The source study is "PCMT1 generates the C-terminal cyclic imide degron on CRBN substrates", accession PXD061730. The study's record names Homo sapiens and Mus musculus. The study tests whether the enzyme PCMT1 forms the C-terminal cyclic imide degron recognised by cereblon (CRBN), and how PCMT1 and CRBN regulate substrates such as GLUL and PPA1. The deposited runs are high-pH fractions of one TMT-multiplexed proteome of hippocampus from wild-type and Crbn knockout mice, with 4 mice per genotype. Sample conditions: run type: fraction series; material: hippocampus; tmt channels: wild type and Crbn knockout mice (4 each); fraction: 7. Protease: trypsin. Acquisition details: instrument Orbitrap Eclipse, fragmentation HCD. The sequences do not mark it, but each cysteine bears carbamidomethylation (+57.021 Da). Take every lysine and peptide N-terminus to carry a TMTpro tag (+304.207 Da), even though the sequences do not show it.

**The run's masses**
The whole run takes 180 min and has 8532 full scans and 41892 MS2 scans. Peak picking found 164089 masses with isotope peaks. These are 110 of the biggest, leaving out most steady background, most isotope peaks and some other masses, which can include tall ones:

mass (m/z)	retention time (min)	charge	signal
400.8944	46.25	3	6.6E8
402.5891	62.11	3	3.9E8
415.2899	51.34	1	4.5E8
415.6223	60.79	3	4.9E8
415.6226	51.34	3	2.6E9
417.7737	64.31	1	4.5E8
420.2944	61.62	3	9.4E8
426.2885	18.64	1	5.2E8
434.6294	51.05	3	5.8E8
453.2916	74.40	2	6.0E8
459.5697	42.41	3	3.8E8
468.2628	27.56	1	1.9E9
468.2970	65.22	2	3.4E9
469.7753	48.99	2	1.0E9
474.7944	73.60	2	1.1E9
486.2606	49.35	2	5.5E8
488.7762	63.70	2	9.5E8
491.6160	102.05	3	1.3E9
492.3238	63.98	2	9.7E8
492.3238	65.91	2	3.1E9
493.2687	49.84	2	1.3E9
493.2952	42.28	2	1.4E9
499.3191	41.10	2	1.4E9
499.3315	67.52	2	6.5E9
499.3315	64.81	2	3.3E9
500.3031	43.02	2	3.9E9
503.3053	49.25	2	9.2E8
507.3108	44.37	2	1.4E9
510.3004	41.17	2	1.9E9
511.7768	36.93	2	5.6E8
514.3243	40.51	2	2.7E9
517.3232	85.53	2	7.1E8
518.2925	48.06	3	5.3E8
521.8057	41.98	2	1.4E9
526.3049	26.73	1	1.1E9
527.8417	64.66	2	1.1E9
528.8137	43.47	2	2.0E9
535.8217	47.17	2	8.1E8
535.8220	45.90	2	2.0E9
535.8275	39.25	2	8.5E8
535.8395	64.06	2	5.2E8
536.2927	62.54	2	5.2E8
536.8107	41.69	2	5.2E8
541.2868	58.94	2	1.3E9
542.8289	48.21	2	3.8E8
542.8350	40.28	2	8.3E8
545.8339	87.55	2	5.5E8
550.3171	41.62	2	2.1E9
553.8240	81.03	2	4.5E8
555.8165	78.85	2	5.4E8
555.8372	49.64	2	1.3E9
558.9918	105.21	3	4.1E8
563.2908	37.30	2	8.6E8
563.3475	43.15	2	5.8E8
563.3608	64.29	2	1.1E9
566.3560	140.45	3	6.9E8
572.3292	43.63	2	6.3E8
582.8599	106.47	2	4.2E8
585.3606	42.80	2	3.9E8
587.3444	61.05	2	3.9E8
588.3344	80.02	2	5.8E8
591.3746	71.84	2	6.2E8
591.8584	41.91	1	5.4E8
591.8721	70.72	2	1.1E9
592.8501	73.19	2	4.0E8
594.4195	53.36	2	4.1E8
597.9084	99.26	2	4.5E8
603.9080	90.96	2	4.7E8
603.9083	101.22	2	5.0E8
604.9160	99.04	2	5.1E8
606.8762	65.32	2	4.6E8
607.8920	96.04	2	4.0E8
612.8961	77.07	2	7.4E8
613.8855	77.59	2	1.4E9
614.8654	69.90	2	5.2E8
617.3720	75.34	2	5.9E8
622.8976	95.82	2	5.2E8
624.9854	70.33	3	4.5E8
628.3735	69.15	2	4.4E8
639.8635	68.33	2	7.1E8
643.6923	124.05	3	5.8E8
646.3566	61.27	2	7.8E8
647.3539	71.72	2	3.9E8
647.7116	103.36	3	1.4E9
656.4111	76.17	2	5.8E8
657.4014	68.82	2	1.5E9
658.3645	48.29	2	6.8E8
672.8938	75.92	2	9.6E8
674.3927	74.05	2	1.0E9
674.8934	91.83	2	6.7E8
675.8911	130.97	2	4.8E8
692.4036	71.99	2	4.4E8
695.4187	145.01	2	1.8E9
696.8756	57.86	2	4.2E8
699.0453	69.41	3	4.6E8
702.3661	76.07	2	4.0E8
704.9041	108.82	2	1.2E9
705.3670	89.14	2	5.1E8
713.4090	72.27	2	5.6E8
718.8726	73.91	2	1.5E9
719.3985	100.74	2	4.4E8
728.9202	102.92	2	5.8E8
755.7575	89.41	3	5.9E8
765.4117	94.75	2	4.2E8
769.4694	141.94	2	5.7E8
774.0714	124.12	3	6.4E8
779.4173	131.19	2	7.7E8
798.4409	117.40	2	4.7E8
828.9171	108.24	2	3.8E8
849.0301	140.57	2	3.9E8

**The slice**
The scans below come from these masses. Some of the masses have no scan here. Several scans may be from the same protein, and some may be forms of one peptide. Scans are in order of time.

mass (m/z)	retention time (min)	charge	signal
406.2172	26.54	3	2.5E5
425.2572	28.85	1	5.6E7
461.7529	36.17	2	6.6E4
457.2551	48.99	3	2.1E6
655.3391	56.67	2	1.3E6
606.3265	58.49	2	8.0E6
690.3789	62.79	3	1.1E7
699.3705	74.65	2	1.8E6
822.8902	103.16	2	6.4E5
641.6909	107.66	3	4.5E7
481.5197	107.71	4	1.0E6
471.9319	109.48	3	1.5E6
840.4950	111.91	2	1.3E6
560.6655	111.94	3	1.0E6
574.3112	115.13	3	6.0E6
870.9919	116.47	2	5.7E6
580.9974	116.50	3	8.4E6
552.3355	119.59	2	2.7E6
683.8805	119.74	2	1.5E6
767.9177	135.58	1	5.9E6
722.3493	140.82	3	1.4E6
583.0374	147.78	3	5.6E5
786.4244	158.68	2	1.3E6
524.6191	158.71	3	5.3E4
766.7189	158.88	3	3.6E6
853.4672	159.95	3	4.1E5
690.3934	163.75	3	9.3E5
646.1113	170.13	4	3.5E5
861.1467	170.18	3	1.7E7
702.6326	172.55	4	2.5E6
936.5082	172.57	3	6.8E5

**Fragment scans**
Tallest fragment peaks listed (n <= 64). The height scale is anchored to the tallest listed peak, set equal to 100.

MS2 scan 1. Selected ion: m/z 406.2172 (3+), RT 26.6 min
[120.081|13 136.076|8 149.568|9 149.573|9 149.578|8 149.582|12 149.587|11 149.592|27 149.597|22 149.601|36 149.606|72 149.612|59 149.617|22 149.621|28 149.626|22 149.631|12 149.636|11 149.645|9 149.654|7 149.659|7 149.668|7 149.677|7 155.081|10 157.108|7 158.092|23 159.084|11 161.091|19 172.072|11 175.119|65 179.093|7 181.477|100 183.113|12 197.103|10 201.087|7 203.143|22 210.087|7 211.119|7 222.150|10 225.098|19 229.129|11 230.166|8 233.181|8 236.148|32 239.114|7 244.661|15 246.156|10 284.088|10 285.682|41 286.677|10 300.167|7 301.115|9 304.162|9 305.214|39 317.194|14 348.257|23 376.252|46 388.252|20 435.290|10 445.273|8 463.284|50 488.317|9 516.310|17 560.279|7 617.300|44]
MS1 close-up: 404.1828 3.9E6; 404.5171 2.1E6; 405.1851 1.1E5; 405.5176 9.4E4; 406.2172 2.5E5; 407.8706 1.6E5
ID: ASHGNEAAR
Match confidence: 99%
Could also be: nothing close
From: ArfGAP with dual PH domains 1 (Adap1, E9PY16)
Peak assignments:
m/z 157.108: y1-H2O
m/z 158.092: y1-NH3
m/z 175.119: y1
m/z 229.129: y2-NH3
m/z 246.156: y2
m/z 300.167: y3-NH3
m/z 301.115: int. GNE
m/z 305.214: cleaved tag
m/z 317.194: y3
m/z 348.257: a1
m/z 376.252: b1
m/z 435.290: a2
m/z 445.273: b2-H2O
m/z 463.284: b2
m/z 560.279: y5
m/z 617.300: y6

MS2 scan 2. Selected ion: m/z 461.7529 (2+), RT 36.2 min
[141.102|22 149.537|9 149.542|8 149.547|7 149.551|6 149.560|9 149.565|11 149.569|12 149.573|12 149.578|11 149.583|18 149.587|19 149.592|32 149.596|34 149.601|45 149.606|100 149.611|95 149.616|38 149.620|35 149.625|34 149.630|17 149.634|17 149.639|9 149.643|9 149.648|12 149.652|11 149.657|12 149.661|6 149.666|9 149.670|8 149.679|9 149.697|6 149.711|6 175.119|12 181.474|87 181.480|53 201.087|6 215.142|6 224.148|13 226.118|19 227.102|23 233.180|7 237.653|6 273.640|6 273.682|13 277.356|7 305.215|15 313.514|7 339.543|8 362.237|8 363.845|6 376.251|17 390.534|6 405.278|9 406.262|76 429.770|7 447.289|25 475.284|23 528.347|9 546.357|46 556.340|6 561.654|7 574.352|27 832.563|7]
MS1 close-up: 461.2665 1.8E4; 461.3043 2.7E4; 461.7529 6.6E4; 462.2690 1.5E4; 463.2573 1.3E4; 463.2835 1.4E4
ID: unidentified

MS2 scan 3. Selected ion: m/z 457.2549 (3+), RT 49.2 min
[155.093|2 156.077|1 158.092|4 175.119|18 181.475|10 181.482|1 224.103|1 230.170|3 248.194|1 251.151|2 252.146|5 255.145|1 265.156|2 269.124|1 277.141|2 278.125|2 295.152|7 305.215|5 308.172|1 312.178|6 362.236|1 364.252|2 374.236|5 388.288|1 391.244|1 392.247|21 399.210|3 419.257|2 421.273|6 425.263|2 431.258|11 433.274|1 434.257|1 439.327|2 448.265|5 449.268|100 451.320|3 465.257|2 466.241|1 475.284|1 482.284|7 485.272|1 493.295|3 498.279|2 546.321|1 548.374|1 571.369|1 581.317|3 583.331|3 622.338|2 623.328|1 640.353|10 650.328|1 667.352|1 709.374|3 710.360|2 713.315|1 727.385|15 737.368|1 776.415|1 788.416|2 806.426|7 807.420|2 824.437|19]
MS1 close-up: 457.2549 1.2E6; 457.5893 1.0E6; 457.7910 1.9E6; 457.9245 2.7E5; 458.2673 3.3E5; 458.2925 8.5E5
ID: SGPPSGTGLHR
Match confidence: 99%
Could also be: nothing close
From: Phosphatidylethanolamine-binding protein 1 (Pebp1, P70296)
Peak assignments:
m/z 158.092: y1-NH3
m/z 175.119: y1
m/z 251.151: int. LH
m/z 295.152: y2-NH3
m/z 305.215: cleaved tag
m/z 308.172: int. GLH
m/z 312.178: y2
m/z 364.252: a1
m/z 392.247: b1
m/z 421.273: a2
m/z 425.263: y3
m/z 431.258: b2-H2O
m/z 449.268: b2
m/z 465.257: y4-NH3
m/z 482.284: y4
m/z 546.321: b3
m/z 583.331: y5
m/z 622.338: y6-H2O
m/z 623.328: y6-NH3
m/z 640.353: y6
m/z 709.374: y7-H2O
m/z 710.360: y7-NH3
m/z 727.385: y7
m/z 806.426: y8-H2O
m/z 824.437: y8

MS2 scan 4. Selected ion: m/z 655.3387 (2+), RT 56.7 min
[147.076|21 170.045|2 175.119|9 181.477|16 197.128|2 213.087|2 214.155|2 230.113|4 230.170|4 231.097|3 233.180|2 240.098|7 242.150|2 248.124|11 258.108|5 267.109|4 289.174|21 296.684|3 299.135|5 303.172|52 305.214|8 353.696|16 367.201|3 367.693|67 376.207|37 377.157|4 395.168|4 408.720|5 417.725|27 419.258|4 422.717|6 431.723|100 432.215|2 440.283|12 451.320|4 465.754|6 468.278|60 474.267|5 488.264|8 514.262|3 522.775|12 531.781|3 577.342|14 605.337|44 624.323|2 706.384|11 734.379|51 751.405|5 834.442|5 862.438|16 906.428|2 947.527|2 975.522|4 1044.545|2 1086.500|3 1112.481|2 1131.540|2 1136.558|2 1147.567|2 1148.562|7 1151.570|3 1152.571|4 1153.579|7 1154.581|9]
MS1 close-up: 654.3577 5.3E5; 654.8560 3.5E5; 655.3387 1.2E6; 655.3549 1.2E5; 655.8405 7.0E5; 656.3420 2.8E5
ID: YHEQLSTQ
Match confidence: 99%
Could also be: nothing close
From: Clathrin heavy chain 1 (Cltc, Q68FD5)
Peak assignments:
m/z 147.076: y1
m/z 214.155: int. QL-CO
m/z 230.113: y2-H2O
m/z 231.097: y2-NH3
m/z 240.098: int. EQ-H2O
m/z 242.150: int. QL
m/z 248.124: y2
m/z 258.108: int. EQ
m/z 267.109: int. HE
m/z 305.214: cleaved tag
m/z 377.157: int. HEQ-H2O
m/z 395.168: int. HEQ
m/z 422.717: b4-H2O^2
m/z 431.723: b4^2
m/z 440.283: a1
m/z 468.278: b1
m/z 488.264: b5^2
m/z 522.775: b6-H2O^2
m/z 531.781: b6^2
m/z 577.342: a2
m/z 605.337: b2
m/z 706.384: a3
m/z 734.379: b3
m/z 834.442: a4
m/z 862.438: b4
m/z 947.527: a5
m/z 975.522: b5
m/z 1044.545: b6-H2O

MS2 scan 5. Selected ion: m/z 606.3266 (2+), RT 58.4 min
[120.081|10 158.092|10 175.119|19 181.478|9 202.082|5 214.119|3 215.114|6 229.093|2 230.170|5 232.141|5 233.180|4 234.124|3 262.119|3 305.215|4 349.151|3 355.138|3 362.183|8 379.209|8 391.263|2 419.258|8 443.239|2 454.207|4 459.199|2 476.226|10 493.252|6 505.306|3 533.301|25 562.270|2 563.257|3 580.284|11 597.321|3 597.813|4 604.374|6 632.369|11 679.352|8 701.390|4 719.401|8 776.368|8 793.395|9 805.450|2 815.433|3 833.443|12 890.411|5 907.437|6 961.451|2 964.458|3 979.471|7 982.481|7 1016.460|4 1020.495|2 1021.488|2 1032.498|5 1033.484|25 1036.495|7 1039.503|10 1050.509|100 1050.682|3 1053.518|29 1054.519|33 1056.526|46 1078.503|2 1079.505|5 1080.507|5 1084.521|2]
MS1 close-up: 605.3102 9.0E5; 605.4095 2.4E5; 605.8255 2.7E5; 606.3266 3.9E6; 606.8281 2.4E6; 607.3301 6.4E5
ID: NNVSNFGR
Match confidence: 99%
Could also be: nothing close
From: Clathrin heavy chain 1 (Cltc, Q68FD5)
Peak assignments:
m/z 120.081: imm F
m/z 158.092: y1-NH3
m/z 175.119: y1
m/z 215.114: y2-NH3
m/z 232.141: y2
m/z 305.215: cleaved tag
m/z 349.151: int. SNF
m/z 362.183: y3-NH3
m/z 379.209: y3
m/z 391.263: a1
m/z 419.258: b1
m/z 476.226: y4-NH3
m/z 493.252: y4
m/z 505.306: a2
m/z 533.301: b2
m/z 562.270: y5-H2O
m/z 563.257: y5-NH3
m/z 580.284: y5
m/z 597.321: precursor-H2O^2
m/z 597.813: precursor-NH3^2
m/z 604.374: a3
m/z 632.369: b3
m/z 679.352: y6
m/z 701.390: b4-H2O
m/z 719.401: b4
m/z 776.368: y7-NH3
m/z 793.395: y7
m/z 805.450: a5
m/z 815.433: b5-H2O
m/z 833.443: b5

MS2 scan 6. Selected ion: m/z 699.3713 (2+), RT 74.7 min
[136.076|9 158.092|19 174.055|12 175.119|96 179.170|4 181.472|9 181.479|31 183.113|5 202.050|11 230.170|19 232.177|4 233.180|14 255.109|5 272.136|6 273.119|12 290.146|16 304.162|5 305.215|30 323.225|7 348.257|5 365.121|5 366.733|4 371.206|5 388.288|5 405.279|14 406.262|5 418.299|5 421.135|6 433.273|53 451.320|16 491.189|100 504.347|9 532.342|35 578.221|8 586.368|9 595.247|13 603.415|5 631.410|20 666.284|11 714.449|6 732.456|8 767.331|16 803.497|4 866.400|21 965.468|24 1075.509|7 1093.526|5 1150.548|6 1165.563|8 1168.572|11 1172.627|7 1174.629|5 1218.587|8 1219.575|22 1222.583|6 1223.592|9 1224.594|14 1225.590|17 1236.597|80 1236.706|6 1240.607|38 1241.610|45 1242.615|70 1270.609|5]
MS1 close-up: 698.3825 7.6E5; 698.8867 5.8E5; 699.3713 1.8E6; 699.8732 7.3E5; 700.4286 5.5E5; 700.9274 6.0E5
ID: QVVTASW(+31.99)DR
Match confidence: 90%
Could also be: nothing close
From: WD repeat-containing protein 37 (Wdr37, Q8CBE3)
Peak assignments:
m/z 158.092: y1-NH3
m/z 175.119: y1
m/z 272.136: y2-H2O
m/z 273.119: y2-NH3
m/z 290.146: y2
m/z 305.215: cleaved tag
m/z 405.279: a1
m/z 421.135: int. SW(+31.99)D
m/z 433.273: b1
m/z 491.189: y3-NH3
m/z 504.347: a2
m/z 532.342: b2
m/z 578.221: y4-NH3
m/z 595.247: y4
m/z 603.415: a3
m/z 631.410: b3
m/z 666.284: y5
m/z 714.449: b4-H2O
m/z 732.456: b4
m/z 767.331: y6
m/z 803.497: b5
m/z 866.400: y7
m/z 965.468: y8

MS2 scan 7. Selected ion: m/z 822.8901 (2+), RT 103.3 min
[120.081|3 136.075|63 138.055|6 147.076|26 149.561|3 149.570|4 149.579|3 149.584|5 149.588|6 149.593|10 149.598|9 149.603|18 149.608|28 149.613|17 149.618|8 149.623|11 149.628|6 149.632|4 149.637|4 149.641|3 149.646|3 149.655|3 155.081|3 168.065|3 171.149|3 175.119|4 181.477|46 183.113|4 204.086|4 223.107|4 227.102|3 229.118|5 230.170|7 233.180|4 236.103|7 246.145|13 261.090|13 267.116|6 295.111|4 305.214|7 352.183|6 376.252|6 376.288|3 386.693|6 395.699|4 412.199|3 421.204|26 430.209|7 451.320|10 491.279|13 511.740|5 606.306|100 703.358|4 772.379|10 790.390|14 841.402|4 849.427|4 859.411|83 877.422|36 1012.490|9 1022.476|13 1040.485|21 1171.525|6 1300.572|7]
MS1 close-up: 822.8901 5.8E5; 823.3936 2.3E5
ID: ADDPSSYMEVVQ
Match confidence: 99%
Could also be: nothing close
From: Clathrin heavy chain 1 (Cltc, Q68FD5)
Peak assignments:
m/z 136.075: imm Y
m/z 147.076: y1
m/z 229.118: y2-NH3
m/z 246.145: y2
m/z 261.090: int. ME
m/z 267.116: int. YM-CO
m/z 295.111: int. YM
m/z 305.214: cleaved tag
m/z 376.252: b1
m/z 491.279: b2
m/z 606.306: b3
m/z 703.358: b4
m/z 772.379: b5-H2O
m/z 790.390: b5
m/z 849.427: a6
m/z 859.411: b6-H2O
m/z 877.422: b6
m/z 1012.490: a7
m/z 1022.476: b7-H2O
m/z 1040.485: b7
m/z 1171.525: b8
m/z 1300.572: b9

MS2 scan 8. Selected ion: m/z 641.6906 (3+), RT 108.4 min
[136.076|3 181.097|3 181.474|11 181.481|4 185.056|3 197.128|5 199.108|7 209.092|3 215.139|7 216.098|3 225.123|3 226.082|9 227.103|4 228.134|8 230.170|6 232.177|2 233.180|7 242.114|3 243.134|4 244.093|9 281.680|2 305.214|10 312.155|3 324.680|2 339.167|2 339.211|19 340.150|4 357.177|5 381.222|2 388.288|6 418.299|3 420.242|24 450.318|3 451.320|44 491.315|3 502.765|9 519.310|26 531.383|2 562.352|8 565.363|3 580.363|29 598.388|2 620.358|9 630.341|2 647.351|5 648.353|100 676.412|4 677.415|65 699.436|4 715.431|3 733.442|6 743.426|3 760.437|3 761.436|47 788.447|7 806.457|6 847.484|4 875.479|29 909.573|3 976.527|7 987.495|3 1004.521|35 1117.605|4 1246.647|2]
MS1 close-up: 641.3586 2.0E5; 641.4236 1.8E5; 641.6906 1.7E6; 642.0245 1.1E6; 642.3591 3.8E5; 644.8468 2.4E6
ID: DVELNELEPEK
Match confidence: 99%
Could also be: nothing close
From: Amino acid transporter heavy chain SLC3A2 (Slc3a2, P10852)
Peak assignments:
m/z 199.108: int. EP-CO
m/z 209.092: int. EP-H2O
m/z 215.139: int. EL-CO
m/z 216.098: int. NE-CO
m/z 225.123: int. EL-H2O
m/z 226.082: int. NE-H2O
m/z 227.103: int. EP
m/z 228.134: int. LN
m/z 243.134: int. EL
m/z 244.093: int. NE
m/z 281.680: y2-H2O^2
m/z 305.214: cleaved tag
m/z 339.167: int. ELN-H2O
m/z 339.211: y3^2
m/z 357.177: int. ELN
m/z 420.242: b1
m/z 451.320: y1
m/z 491.315: a2
m/z 519.310: b2
m/z 562.352: y2-H2O
m/z 580.363: y2
m/z 620.358: a3
m/z 630.341: b3-H2O
m/z 648.353: b3
m/z 677.415: y3
m/z 733.442: a4
m/z 743.426: b4-H2O
m/z 761.436: b4
m/z 788.447: y4-H2O
m/z 806.457: y4
m/z 847.484: a5
m/z 875.479: b5
m/z 976.527: a6
m/z 987.495: b6-NH3
m/z 1004.521: b6
m/z 1117.605: b7
m/z 1246.647: b8

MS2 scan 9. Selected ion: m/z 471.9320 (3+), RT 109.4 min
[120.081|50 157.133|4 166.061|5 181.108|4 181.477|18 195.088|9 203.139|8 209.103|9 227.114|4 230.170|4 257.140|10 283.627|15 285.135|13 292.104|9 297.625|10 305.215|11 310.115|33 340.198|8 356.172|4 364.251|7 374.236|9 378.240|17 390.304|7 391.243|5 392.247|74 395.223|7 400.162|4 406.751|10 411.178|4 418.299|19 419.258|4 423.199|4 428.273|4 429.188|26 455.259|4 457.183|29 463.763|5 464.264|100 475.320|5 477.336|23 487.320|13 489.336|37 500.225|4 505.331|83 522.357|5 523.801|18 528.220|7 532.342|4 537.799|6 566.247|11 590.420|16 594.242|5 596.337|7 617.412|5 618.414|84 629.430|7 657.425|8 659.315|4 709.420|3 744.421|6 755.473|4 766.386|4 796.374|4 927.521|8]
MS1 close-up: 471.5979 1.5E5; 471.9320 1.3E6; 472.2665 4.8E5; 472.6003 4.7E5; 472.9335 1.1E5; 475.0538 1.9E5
ID: SLLHGDFHAL
Match confidence: 99%
Could also be: nothing close
From: Amino acid transporter heavy chain SLC3A2 (Slc3a2, P10852)
Peak assignments:
m/z 120.081: imm F
m/z 181.108: int. HA-CO
m/z 195.088: int. HG
m/z 203.139: y2
m/z 209.103: int. HA
m/z 257.140: int. FH-CO
m/z 285.135: int. FH
m/z 305.215: cleaved tag
m/z 310.115: int. HGD
m/z 340.198: y3
m/z 356.172: int. FHA
m/z 364.251: a1
m/z 378.240: b4^2
m/z 392.247: b1
m/z 400.162: int. DFH
m/z 406.751: b5^2
m/z 423.199: int. LHGD
m/z 455.259: b6-H2O^2
m/z 457.183: int. HGDF
m/z 464.264: b6^2
m/z 477.336: a2
m/z 487.320: b2-H2O
m/z 505.331: b2
m/z 537.799: b7^2
m/z 590.420: a3
m/z 618.414: b3
m/z 659.315: y6
m/z 755.473: b4
m/z 796.374: y7
m/z 927.521: b6

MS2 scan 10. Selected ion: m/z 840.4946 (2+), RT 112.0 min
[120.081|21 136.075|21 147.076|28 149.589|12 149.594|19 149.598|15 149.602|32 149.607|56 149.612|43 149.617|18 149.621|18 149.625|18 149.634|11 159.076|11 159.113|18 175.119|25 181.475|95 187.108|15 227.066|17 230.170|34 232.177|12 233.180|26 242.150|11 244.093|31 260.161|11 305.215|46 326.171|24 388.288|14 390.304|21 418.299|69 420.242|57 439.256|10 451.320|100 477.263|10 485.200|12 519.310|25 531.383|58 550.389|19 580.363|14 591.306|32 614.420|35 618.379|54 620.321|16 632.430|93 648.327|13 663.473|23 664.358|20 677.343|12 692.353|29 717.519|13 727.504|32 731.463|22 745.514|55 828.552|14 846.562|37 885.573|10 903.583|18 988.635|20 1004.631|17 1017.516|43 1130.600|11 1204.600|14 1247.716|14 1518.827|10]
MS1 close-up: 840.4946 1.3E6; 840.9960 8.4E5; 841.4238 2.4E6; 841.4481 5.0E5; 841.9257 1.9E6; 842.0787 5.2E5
ID: DGNTPLDLVK
Match confidence: 99%
Could also be: nothing close
From: Poly [ADP-ribose] polymerase tankyrase-1 (Tnks, Q6PFX9) (or a close relative)
Peak assignments:
m/z 305.215: cleaved tag
m/z 420.242: b1
m/z 451.320: y1
m/z 477.263: b2
m/z 550.389: y2
m/z 591.306: b3
m/z 663.473: y3
m/z 664.358: a4
m/z 692.353: b4
m/z 988.635: y6
m/z 1017.516: b7
m/z 1130.600: b8

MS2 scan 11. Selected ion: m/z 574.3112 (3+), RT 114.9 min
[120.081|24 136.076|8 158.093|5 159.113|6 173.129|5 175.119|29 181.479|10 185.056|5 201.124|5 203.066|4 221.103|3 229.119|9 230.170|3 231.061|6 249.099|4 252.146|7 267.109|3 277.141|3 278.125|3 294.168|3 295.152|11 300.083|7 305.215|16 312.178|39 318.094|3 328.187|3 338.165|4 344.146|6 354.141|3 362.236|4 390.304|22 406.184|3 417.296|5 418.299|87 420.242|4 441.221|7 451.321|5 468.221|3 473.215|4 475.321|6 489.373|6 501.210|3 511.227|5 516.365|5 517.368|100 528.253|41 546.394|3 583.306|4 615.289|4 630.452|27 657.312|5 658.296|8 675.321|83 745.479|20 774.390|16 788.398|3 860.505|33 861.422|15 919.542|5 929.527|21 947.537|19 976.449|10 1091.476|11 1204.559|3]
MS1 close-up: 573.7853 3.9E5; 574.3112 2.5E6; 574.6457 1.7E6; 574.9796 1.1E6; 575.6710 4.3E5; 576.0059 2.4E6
ID: IVLDN(+0.98)SVFSEHR
Match confidence: 99%
Could also be: nothing close
From: Clathrin heavy chain 1 (Cltc, Q68FD5) (or a close relative)
Peak assignments:
m/z 120.081: imm F
m/z 158.093: y1-NH3
m/z 175.119: y1
m/z 185.056: int. N(+0.98)S-H2O
m/z 201.124: int. LD-CO
m/z 203.066: int. N(+0.98)S
m/z 229.119: int. LD
m/z 231.061: int. DN(+0.98)
m/z 249.099: int. EH-H2O
m/z 267.109: int. EH
m/z 294.168: y2-H2O
m/z 295.152: y2-NH3
m/z 300.083: int. DN(+0.98)S-H2O
m/z 305.215: cleaved tag
m/z 312.178: y2
m/z 318.094: int. DN(+0.98)S
m/z 328.187: int. VLD
m/z 338.165: y5^2
m/z 344.146: int. LDN(+0.98)
m/z 354.141: int. SEH
m/z 390.304: a1
m/z 418.299: b1
m/z 441.221: y3
m/z 489.373: a2
m/z 501.210: int. FSEH
m/z 511.227: y4-NH3
m/z 517.368: b2
m/z 528.253: y4
m/z 630.452: b3
m/z 657.312: y5-H2O
m/z 658.296: y5-NH3
m/z 675.321: y5
m/z 745.479: b4
m/z 774.390: y6
m/z 860.505: b5
m/z 861.422: y7
m/z 919.542: a6
m/z 929.527: b6-H2O
m/z 947.537: b6
m/z 976.449: y8
m/z 1091.476: y9
m/z 1204.559: y10

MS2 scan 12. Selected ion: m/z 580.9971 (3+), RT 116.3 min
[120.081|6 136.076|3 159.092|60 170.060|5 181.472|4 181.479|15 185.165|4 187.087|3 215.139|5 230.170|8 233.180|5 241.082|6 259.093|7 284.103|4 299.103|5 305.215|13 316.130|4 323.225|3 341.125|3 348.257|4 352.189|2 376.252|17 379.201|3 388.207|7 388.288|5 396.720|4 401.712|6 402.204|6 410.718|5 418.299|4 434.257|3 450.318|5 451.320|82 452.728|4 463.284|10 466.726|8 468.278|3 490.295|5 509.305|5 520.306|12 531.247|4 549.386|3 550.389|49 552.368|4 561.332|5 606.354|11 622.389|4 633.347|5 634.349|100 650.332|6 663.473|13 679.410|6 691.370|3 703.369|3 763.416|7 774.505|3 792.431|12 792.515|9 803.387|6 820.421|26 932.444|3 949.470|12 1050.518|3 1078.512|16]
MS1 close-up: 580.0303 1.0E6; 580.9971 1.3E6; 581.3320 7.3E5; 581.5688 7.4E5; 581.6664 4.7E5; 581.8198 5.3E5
ID: ASGNWEELVK
Match confidence: 99%
Could also be: nothing close
From: Clathrin heavy chain 1 (Cltc, Q68FD5)
Peak assignments:
m/z 159.092: imm W
m/z 241.082: int. EE-H2O
m/z 259.093: int. EE
m/z 305.215: cleaved tag
m/z 316.130: int. WE
m/z 348.257: a1
m/z 376.252: b1
m/z 451.320: y1
m/z 463.284: b2
m/z 520.306: b3
m/z 550.389: y2
m/z 606.354: a4
m/z 634.349: b4
m/z 663.473: y3
m/z 774.505: y4-H2O
m/z 792.431: a5
m/z 792.515: y4
m/z 820.421: b5
m/z 932.444: b6-NH3
m/z 949.470: b6
m/z 1050.518: a7
m/z 1078.512: b7

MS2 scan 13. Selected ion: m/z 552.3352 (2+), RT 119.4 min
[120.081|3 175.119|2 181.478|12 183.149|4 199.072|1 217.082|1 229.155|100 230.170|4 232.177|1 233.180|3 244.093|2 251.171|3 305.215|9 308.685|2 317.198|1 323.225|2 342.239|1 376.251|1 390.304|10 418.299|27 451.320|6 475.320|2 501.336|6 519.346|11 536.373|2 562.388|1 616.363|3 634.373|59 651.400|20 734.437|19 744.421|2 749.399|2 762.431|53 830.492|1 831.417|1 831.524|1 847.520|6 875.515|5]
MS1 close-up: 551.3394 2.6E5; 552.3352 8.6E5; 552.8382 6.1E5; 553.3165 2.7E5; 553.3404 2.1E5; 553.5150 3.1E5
ID: LTDQLPL
Match confidence: 95%
Could also be: nothing close
From: Clathrin heavy chain 1 (Cltc, Q68FD5) (or a close relative)
Peak assignments:
m/z 199.072: int. TD-H2O
m/z 217.082: int. TD
m/z 229.155: y2
m/z 244.093: int. DQ
m/z 305.215: cleaved tag
m/z 342.239: y3
m/z 390.304: a1
m/z 418.299: b1
m/z 501.336: b2-H2O
m/z 519.346: b2
m/z 616.363: b3-H2O
m/z 634.373: b3
m/z 734.437: a4
m/z 744.421: b4-H2O
m/z 762.431: b4
m/z 847.520: a5
m/z 875.515: b5

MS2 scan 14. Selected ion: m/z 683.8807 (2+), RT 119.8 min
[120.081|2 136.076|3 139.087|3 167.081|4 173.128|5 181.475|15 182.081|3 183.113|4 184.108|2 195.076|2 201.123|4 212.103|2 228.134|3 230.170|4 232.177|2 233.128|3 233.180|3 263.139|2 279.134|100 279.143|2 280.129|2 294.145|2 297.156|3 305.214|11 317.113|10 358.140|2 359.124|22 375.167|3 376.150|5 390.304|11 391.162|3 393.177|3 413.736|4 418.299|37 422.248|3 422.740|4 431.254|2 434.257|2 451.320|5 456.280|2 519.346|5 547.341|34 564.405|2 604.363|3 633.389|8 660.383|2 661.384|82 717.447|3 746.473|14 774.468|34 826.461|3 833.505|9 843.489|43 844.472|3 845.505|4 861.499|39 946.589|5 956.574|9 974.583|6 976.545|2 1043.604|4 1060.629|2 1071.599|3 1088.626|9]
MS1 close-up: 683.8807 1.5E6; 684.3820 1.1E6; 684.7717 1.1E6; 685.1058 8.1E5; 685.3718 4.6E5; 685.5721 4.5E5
ID: LENLSLNPY
Match confidence: 99%
Could also be: nothing close
From: Amino acid transporter heavy chain SLC3A2 (Slc3a2, P10852)
Peak assignments:
m/z 136.076: imm Y
m/z 173.128: int. LS-CO
m/z 182.081: y1
m/z 183.113: int. LS-H2O
m/z 184.108: int. NP-CO
m/z 201.123: int. LS
m/z 212.103: int. NP
m/z 228.134: int. NL
m/z 279.134: y2
m/z 305.214: cleaved tag
m/z 375.167: y3-H2O
m/z 376.150: y3-NH3
m/z 390.304: a1
m/z 393.177: y3
m/z 418.299: b1
m/z 519.346: a2
m/z 547.341: b2
m/z 633.389: a3
m/z 661.384: b3
m/z 746.473: a4
m/z 774.468: b4
m/z 833.505: a5
m/z 843.489: b5-H2O
m/z 844.472: b5-NH3
m/z 861.499: b5
m/z 946.589: a6
m/z 956.574: b6-H2O
m/z 974.583: b6
m/z 1060.629: a7
m/z 1071.599: b7-NH3
m/z 1088.626: b7

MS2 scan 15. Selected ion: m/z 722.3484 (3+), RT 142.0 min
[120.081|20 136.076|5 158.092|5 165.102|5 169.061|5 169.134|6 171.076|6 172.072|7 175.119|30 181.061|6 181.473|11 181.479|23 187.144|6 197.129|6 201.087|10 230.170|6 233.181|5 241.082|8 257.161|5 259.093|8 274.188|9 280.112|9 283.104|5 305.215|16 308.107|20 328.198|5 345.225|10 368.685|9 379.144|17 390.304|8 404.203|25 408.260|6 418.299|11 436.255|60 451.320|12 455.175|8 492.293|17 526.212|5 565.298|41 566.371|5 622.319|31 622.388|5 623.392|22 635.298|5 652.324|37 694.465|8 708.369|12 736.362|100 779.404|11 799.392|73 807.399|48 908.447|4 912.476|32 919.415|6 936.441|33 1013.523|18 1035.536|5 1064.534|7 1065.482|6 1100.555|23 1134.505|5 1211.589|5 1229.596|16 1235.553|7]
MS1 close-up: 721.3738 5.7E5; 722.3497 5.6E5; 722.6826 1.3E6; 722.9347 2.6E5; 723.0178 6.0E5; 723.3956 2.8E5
ID: MEGNAEESTLFCFAVR
Match confidence: 99%
Could also be: nothing close
From: Clathrin heavy chain 1 (Cltc, Q68FD5)
Peak assignments:
m/z 120.081: imm F
m/z 158.092: y1-NH3
m/z 172.072: int. GN
m/z 175.119: y1
m/z 201.087: int. AE
m/z 241.082: int. EE-H2O
m/z 257.161: y2-NH3
m/z 259.093: int. EE
m/z 274.188: y2
m/z 280.112: int. FC-CO
m/z 305.215: cleaved tag
m/z 308.107: int. FC
m/z 328.198: y3-NH3
m/z 345.225: y3
m/z 379.144: int. CFA
m/z 408.260: a1
m/z 436.255: b1
m/z 455.175: int. FCF
m/z 492.293: y4
m/z 526.212: int. FCFA
m/z 565.298: b2
m/z 622.319: b3
m/z 635.298: y5-NH3
m/z 652.324: y5
m/z 708.369: a4
m/z 736.362: b4
m/z 779.404: a5
m/z 799.392: y6
m/z 807.399: b5
m/z 908.447: a6
m/z 912.476: y7
m/z 919.415: b6-NH3
m/z 936.441: b6
m/z 1013.523: y8
m/z 1065.482: b7
m/z 1100.555: y9
m/z 1134.505: b8-H2O
m/z 1211.589: y10-H2O
m/z 1229.596: y10
m/z 1235.553: b9-H2O

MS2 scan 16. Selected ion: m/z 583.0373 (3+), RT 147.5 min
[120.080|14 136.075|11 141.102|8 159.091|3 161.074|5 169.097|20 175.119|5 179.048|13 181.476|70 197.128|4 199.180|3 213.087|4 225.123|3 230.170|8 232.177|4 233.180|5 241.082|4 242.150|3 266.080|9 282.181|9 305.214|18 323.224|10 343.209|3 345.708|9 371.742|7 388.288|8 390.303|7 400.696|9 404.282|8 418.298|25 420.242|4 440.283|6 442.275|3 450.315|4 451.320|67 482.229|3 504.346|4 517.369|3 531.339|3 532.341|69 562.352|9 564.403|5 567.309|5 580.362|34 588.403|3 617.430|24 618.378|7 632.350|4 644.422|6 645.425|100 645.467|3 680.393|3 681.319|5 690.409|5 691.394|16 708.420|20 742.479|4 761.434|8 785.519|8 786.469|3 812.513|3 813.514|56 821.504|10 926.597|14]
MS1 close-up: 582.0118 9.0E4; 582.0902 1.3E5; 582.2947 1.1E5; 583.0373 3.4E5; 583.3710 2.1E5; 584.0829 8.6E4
ID: INIPALLQEK
Match confidence: 99%
Could also be: nothing close
From: WD repeat-containing protein 37 (Wdr37, Q8CBE3)
Peak assignments:
m/z 141.102: int. PA-CO
m/z 169.097: int. PA
m/z 242.150: int. LQ
m/z 282.181: int. IPA
m/z 305.214: cleaved tag
m/z 345.708: y3-H2O^2
m/z 390.303: a1
m/z 418.298: b1
m/z 451.320: y1
m/z 504.346: a2
m/z 532.341: b2
m/z 562.352: y2-H2O
m/z 580.362: y2
m/z 617.430: a3
m/z 645.425: b3
m/z 690.409: y3-H2O
m/z 691.394: y3-NH3
m/z 708.420: y3
m/z 742.479: b4
m/z 785.519: a5
m/z 813.514: b5
m/z 821.504: y4
m/z 926.597: b6

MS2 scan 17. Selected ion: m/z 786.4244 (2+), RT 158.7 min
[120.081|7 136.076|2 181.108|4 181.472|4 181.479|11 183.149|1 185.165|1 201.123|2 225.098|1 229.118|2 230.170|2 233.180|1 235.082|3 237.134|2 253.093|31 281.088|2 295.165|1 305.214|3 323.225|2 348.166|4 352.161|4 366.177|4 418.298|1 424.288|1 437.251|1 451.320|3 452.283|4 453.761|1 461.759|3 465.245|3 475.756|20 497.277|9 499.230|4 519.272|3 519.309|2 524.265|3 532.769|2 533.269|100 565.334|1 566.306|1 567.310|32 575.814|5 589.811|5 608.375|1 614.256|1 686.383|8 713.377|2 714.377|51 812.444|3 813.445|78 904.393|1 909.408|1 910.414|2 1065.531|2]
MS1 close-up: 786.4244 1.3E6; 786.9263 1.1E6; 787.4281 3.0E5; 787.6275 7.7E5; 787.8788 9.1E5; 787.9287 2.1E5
ID: FDFVHDLVLY
Match confidence: 99%
Could also be: nothing close
From: Clathrin heavy chain 1 (Cltc, Q68FD5)
Peak assignments:
m/z 120.081: imm F
m/z 136.076: imm Y
m/z 201.123: int. DL-CO
m/z 225.098: int. HD-CO
m/z 229.118: int. DL
m/z 237.134: int. VH
m/z 253.093: int. HD
m/z 295.165: y2
m/z 305.214: cleaved tag
m/z 352.161: int. VHD
m/z 366.177: int. HDL
m/z 424.288: a1
m/z 452.283: b1
m/z 465.245: int. VHDL
m/z 475.756: b5^2
m/z 499.230: int. DFVH
m/z 524.265: b6-H2O^2
m/z 533.269: b6^2
m/z 567.310: b2
m/z 589.811: b7^2
m/z 686.383: a3
m/z 714.377: b3
m/z 813.445: b4
m/z 1065.531: b6

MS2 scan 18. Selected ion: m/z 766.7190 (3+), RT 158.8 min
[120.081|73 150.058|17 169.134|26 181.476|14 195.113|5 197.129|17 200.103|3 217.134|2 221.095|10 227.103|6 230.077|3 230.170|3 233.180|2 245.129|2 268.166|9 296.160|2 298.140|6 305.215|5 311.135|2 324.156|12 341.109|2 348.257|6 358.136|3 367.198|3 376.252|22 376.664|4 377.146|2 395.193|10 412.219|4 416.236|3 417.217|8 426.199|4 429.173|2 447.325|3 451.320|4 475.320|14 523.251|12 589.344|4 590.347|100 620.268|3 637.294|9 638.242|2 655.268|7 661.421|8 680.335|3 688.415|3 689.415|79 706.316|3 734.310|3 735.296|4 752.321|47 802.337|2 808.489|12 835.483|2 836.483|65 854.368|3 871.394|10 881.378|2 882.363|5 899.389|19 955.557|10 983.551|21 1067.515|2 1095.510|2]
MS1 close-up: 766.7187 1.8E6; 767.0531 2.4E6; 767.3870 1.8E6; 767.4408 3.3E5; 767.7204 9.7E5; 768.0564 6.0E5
ID: AVDVFFPPEAQNDFPVAM
Match confidence: 99%
Could also be: nothing close
From: Clathrin heavy chain 1 (Cltc, Q68FD5) (or a close relative)
Peak assignments:
m/z 120.081: imm F
m/z 150.058: y1
m/z 169.134: int. PV-CO
m/z 195.113: int. PP
m/z 197.129: int. PV
m/z 200.103: int. AQ
m/z 217.134: int. FP-CO
m/z 221.095: y2
m/z 227.103: int. PE
m/z 230.077: int. ND
m/z 245.129: int. FP
m/z 268.166: int. PVA
m/z 298.140: int. PEA
m/z 305.215: cleaved tag
m/z 324.156: int. PPE
m/z 348.257: a1
m/z 358.136: int. QND
m/z 376.252: b1
m/z 377.146: int. NDF
m/z 395.193: int. PPEA
m/z 417.217: y4
m/z 426.199: int. PEAQ
m/z 429.173: int. AQND
m/z 447.325: a2
m/z 475.320: b2
m/z 523.251: int. PPEAQ
m/z 590.347: b3
m/z 637.294: int. PPEAQN
m/z 655.268: int. PEAQND
m/z 661.421: a4
m/z 689.415: b4
m/z 808.489: a5
m/z 836.483: b5
m/z 955.557: a6
m/z 983.551: b6

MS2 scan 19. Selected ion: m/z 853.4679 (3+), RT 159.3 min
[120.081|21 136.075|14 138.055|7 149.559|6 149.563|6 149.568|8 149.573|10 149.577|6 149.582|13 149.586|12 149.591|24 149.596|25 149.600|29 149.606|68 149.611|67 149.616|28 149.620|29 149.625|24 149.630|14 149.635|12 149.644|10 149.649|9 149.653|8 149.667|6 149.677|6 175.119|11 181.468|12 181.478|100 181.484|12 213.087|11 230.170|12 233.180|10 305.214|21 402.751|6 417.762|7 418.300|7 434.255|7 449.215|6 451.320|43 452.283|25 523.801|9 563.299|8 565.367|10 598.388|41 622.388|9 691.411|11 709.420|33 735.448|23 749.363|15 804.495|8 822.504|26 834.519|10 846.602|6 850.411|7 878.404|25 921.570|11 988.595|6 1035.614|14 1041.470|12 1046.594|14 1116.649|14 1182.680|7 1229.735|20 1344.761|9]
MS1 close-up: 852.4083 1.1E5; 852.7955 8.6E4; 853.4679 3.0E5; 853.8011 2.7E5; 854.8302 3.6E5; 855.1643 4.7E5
ID: FLGSIVNFSQDPDVHFK
Match confidence: 99%
Could also be: nothing close
From: Clathrin heavy chain 1 (Cltc, Q68FD5)
Peak assignments:
m/z 120.081: imm F
m/z 305.214: cleaved tag
m/z 417.762: y4^2
m/z 449.215: int. PDVH
m/z 451.320: y1
m/z 452.283: b1
m/z 523.801: y6^2
m/z 565.367: b2
m/z 598.388: y2
m/z 622.388: b3
m/z 691.411: b4-H2O
m/z 709.420: b4
m/z 735.448: y3
m/z 804.495: b5-H2O
m/z 822.504: b5
m/z 834.519: y4
m/z 921.570: b6
m/z 1035.614: b7
m/z 1046.594: y6
m/z 1182.680: b8

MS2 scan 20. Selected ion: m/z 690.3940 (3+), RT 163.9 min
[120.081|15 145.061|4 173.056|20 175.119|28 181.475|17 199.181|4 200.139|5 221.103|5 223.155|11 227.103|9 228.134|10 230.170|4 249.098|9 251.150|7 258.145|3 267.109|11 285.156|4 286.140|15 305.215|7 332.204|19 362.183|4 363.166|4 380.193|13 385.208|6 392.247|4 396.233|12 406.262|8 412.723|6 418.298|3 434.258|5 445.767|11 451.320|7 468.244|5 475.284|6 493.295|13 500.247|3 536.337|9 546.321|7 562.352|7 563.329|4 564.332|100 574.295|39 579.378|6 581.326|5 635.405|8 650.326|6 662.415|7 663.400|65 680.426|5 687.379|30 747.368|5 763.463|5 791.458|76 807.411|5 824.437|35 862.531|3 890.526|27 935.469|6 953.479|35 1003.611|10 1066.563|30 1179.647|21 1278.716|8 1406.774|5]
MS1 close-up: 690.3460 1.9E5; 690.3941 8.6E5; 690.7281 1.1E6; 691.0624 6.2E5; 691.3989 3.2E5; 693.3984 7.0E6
ID: TSAVQVLIEHIGNLDR
Match confidence: 99%
Could also be: nothing close
From: Clathrin heavy chain 1 (Cltc, Q68FD5)
Peak assignments:
m/z 175.119: y1
m/z 200.139: int. VQ-CO
m/z 223.155: int. HI-CO
m/z 228.134: int. VQ
m/z 249.098: int. EH-H2O
m/z 251.150: int. HI
m/z 258.145: int. SAV
m/z 267.109: int. EH
m/z 285.156: int. IGN
m/z 305.215: cleaved tag
m/z 362.183: int. IEH-H2O
m/z 380.193: int. IEH
m/z 406.262: b1
m/z 412.723: y7^2
m/z 475.284: b2-H2O
m/z 493.295: b2
m/z 500.247: y4-NH3
m/z 536.337: a3
m/z 546.321: b3-H2O
m/z 564.332: b3
m/z 574.295: y5
m/z 581.326: y10-H2O^2
m/z 635.405: a4
m/z 663.400: b4
m/z 687.379: y6
m/z 763.463: a5
m/z 791.458: b5
m/z 807.411: y7-NH3
m/z 824.437: y7
m/z 862.531: a6
m/z 890.526: b6
m/z 935.469: y8-H2O
m/z 953.479: y8
m/z 1003.611: b7
m/z 1066.563: y9
m/z 1179.647: y10
m/z 1278.716: y11
m/z 1406.774: y12

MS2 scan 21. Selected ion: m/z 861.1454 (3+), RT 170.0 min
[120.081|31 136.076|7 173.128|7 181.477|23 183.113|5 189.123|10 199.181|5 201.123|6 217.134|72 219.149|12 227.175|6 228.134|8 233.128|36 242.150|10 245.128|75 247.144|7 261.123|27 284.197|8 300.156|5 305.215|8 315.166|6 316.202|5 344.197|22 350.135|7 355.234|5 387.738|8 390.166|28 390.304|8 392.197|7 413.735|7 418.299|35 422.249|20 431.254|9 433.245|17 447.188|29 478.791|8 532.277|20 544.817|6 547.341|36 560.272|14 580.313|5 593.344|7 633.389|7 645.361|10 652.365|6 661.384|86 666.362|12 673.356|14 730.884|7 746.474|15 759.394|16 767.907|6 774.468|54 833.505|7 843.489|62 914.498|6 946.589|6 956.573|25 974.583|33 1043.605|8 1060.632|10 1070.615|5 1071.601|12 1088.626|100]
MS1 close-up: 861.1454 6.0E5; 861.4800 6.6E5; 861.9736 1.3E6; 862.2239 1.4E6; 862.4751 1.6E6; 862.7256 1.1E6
Relative to scan 14, the neutral mass is about 1214.67 Da heavier. Shared peaks include that scan's b1, b2, b3, b4, b6 and b7.
ID: LENLSLNPYEGLLLQFPFVA
Match confidence: 90%
Could also be: nothing close
From: Amino acid transporter heavy chain SLC3A2 (Slc3a2, P10852)
Peak assignments:
m/z 120.081: imm F
m/z 136.076: imm Y
m/z 173.128: int. LS-CO
m/z 183.113: int. LS-H2O
m/z 189.123: y2
m/z 199.181: int. LL-CO
m/z 201.123: int. LS
m/z 217.134: int. FP-CO
m/z 219.149: int. FV-CO
m/z 227.175: int. LL
m/z 228.134: int. NL
m/z 233.128: int. PY-CO
m/z 242.150: int. LQ
m/z 245.128: int. FP
m/z 247.144: int. FV
m/z 261.123: int. PY
m/z 284.197: int. GLL
m/z 300.156: int. EGL
m/z 305.215: cleaved tag
m/z 315.166: int. NLS
m/z 344.197: int. PFV
m/z 350.135: int. YEG
m/z 355.234: int. LLQ
m/z 390.166: int. PYE
m/z 390.304: a1
m/z 392.197: int. FPF
m/z 418.299: b1
m/z 433.245: y4
m/z 447.188: int. PYEG
m/z 547.341: b2
m/z 560.272: int. PYEGL
m/z 580.313: y5
m/z 633.389: a3
m/z 661.384: b3
m/z 673.356: int. PYEGLL
m/z 746.474: a4
m/z 774.468: b4
m/z 843.489: b5-H2O
m/z 946.589: a6
m/z 956.573: b6-H2O
m/z 974.583: b6
m/z 1060.632: a7
m/z 1070.615: b7-H2O
m/z 1071.601: b7-NH3
m/z 1088.626: b7

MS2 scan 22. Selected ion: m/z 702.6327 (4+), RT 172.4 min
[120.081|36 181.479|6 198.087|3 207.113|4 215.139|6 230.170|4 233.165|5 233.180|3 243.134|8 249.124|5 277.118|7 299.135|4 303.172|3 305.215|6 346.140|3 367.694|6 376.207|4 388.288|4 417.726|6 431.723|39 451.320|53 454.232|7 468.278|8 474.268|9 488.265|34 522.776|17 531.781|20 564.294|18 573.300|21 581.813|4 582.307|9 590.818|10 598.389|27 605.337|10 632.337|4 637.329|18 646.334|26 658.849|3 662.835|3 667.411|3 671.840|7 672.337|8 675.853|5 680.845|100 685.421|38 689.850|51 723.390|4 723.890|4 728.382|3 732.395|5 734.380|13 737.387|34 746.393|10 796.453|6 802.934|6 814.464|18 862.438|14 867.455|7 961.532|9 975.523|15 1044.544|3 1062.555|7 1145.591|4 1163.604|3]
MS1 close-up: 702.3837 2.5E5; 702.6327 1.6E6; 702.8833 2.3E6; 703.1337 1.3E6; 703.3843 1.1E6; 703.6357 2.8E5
Compared with scan 4, the neutral mass is about 1497.84 Da heavier. Recurring here: scan 4's b1, b2, b3, b4, b4^2, b5, b5^2 and b6^2.
ID: YHEQLSTQSLIELFESFK
Match confidence: 99%
Could also be: nothing close
From: Clathrin heavy chain 1 (Cltc, Q68FD5)
Peak assignments:
m/z 120.081: imm F
m/z 215.139: int. IE-CO
m/z 243.134: int. IE
m/z 249.124: int. FE-CO
m/z 277.118: int. FE
m/z 303.172: b2^2
m/z 305.215: cleaved tag
m/z 367.694: b3^2
m/z 431.723: b4^2
m/z 451.320: y1
m/z 468.278: b1
m/z 488.265: b5^2
m/z 522.776: b6-H2O^2
m/z 531.781: b6^2
m/z 573.300: b7-H2O^2
m/z 582.307: b7^2
m/z 598.389: y2
m/z 605.337: b2
m/z 637.329: b8-H2O^2
m/z 646.334: b8^2
m/z 667.411: y3-H2O
m/z 680.845: b9-H2O^2
m/z 685.421: y3
m/z 689.850: b9^2
m/z 734.380: b3
m/z 737.387: b10-H2O^2
m/z 746.393: b10^2
m/z 796.453: y4-H2O
m/z 802.934: b11^2
m/z 814.464: y4
m/z 862.438: b4
m/z 867.455: b12^2
m/z 961.532: y5
m/z 975.523: b5
m/z 1044.544: b6-H2O
m/z 1062.555: b6
m/z 1145.591: b7-H2O
m/z 1163.604: b7

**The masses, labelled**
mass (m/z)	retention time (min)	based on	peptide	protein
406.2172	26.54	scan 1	ASHGNEAAR	Adap1
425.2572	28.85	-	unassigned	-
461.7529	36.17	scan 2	unassigned	-
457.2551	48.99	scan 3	SGPPSGTGLHR	Pebp1
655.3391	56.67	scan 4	YHEQLSTQ	Cltc
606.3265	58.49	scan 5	NNVSNFGR	Cltc
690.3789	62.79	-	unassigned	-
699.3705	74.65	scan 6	QVVTASW(+31.99)DR	Wdr37
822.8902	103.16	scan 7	ADDPSSYMEVVQ	Cltc
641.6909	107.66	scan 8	DVELNELEPEK	Slc3a2
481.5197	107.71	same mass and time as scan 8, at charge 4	DVELNELEPEK	Slc3a2
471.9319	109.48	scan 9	SLLHGDFHAL	Slc3a2
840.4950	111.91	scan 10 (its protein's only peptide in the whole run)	DGNTPLDLVK	Tnks (or a close relative) (rests on one peptide)
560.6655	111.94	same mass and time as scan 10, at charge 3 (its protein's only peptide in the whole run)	DGNTPLDLVK	Tnks (or a close relative) (rests on one peptide)
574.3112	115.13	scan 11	IVLDN(+0.98)SVFSEHR	Cltc (or a close relative)
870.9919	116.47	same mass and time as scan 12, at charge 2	ASGNWEELVK	Cltc
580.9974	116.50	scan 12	ASGNWEELVK	Cltc
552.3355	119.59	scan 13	LTDQLPL	Cltc (or a close relative)
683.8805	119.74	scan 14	LENLSLNPY	Slc3a2
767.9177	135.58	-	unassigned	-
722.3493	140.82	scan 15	MEGNAEESTLFCFAVR	Cltc
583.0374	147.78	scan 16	INIPALLQEK	Wdr37
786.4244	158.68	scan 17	FDFVHDLVLY	Cltc
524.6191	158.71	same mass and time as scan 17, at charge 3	FDFVHDLVLY	Cltc
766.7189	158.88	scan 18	AVDVFFPPEAQNDFPVAM	Cltc (or a close relative)
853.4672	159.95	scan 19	FLGSIVNFSQDPDVHFK	Cltc
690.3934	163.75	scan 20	TSAVQVLIEHIGNLDR	Cltc
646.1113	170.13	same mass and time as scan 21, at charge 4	LENLSLNPYEGLLLQFPFVA	Slc3a2
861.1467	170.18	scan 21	LENLSLNPYEGLLLQFPFVA	Slc3a2
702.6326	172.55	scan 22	YHEQLSTQSLIELFESFK	Cltc
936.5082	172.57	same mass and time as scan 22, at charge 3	YHEQLSTQSLIELFESFK	Cltc

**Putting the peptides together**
- Scans 4, 5, 7, 11, 12, 13, 15, 17, 18, 19, 20 and 22: 12 peptides of Clathrin heavy chain 1 (Cltc, Q68FD5). These scans cover residues 206-221, 247-264, 689-706, 714-730, 768-774, 781-790, 1011-1022, 1079-1094, 1131-1142, 1146-1155 and 1219-1226 of its 1675 residues. 3 of the peptides could also come from a close relative.
- Scans 6 and 16: 2 peptides of WD repeat-containing protein 37 (Wdr37, Q8CBE3). These scans cover residues 297-305 and 487-496 of its 496 residues.
- Scans 8, 9, 14 and 21: 4 peptides of Amino acid transporter heavy chain SLC3A2 (Slc3a2, P10852). These scans cover residues 11-21, 428-437 and 507-526 of its 526 residues.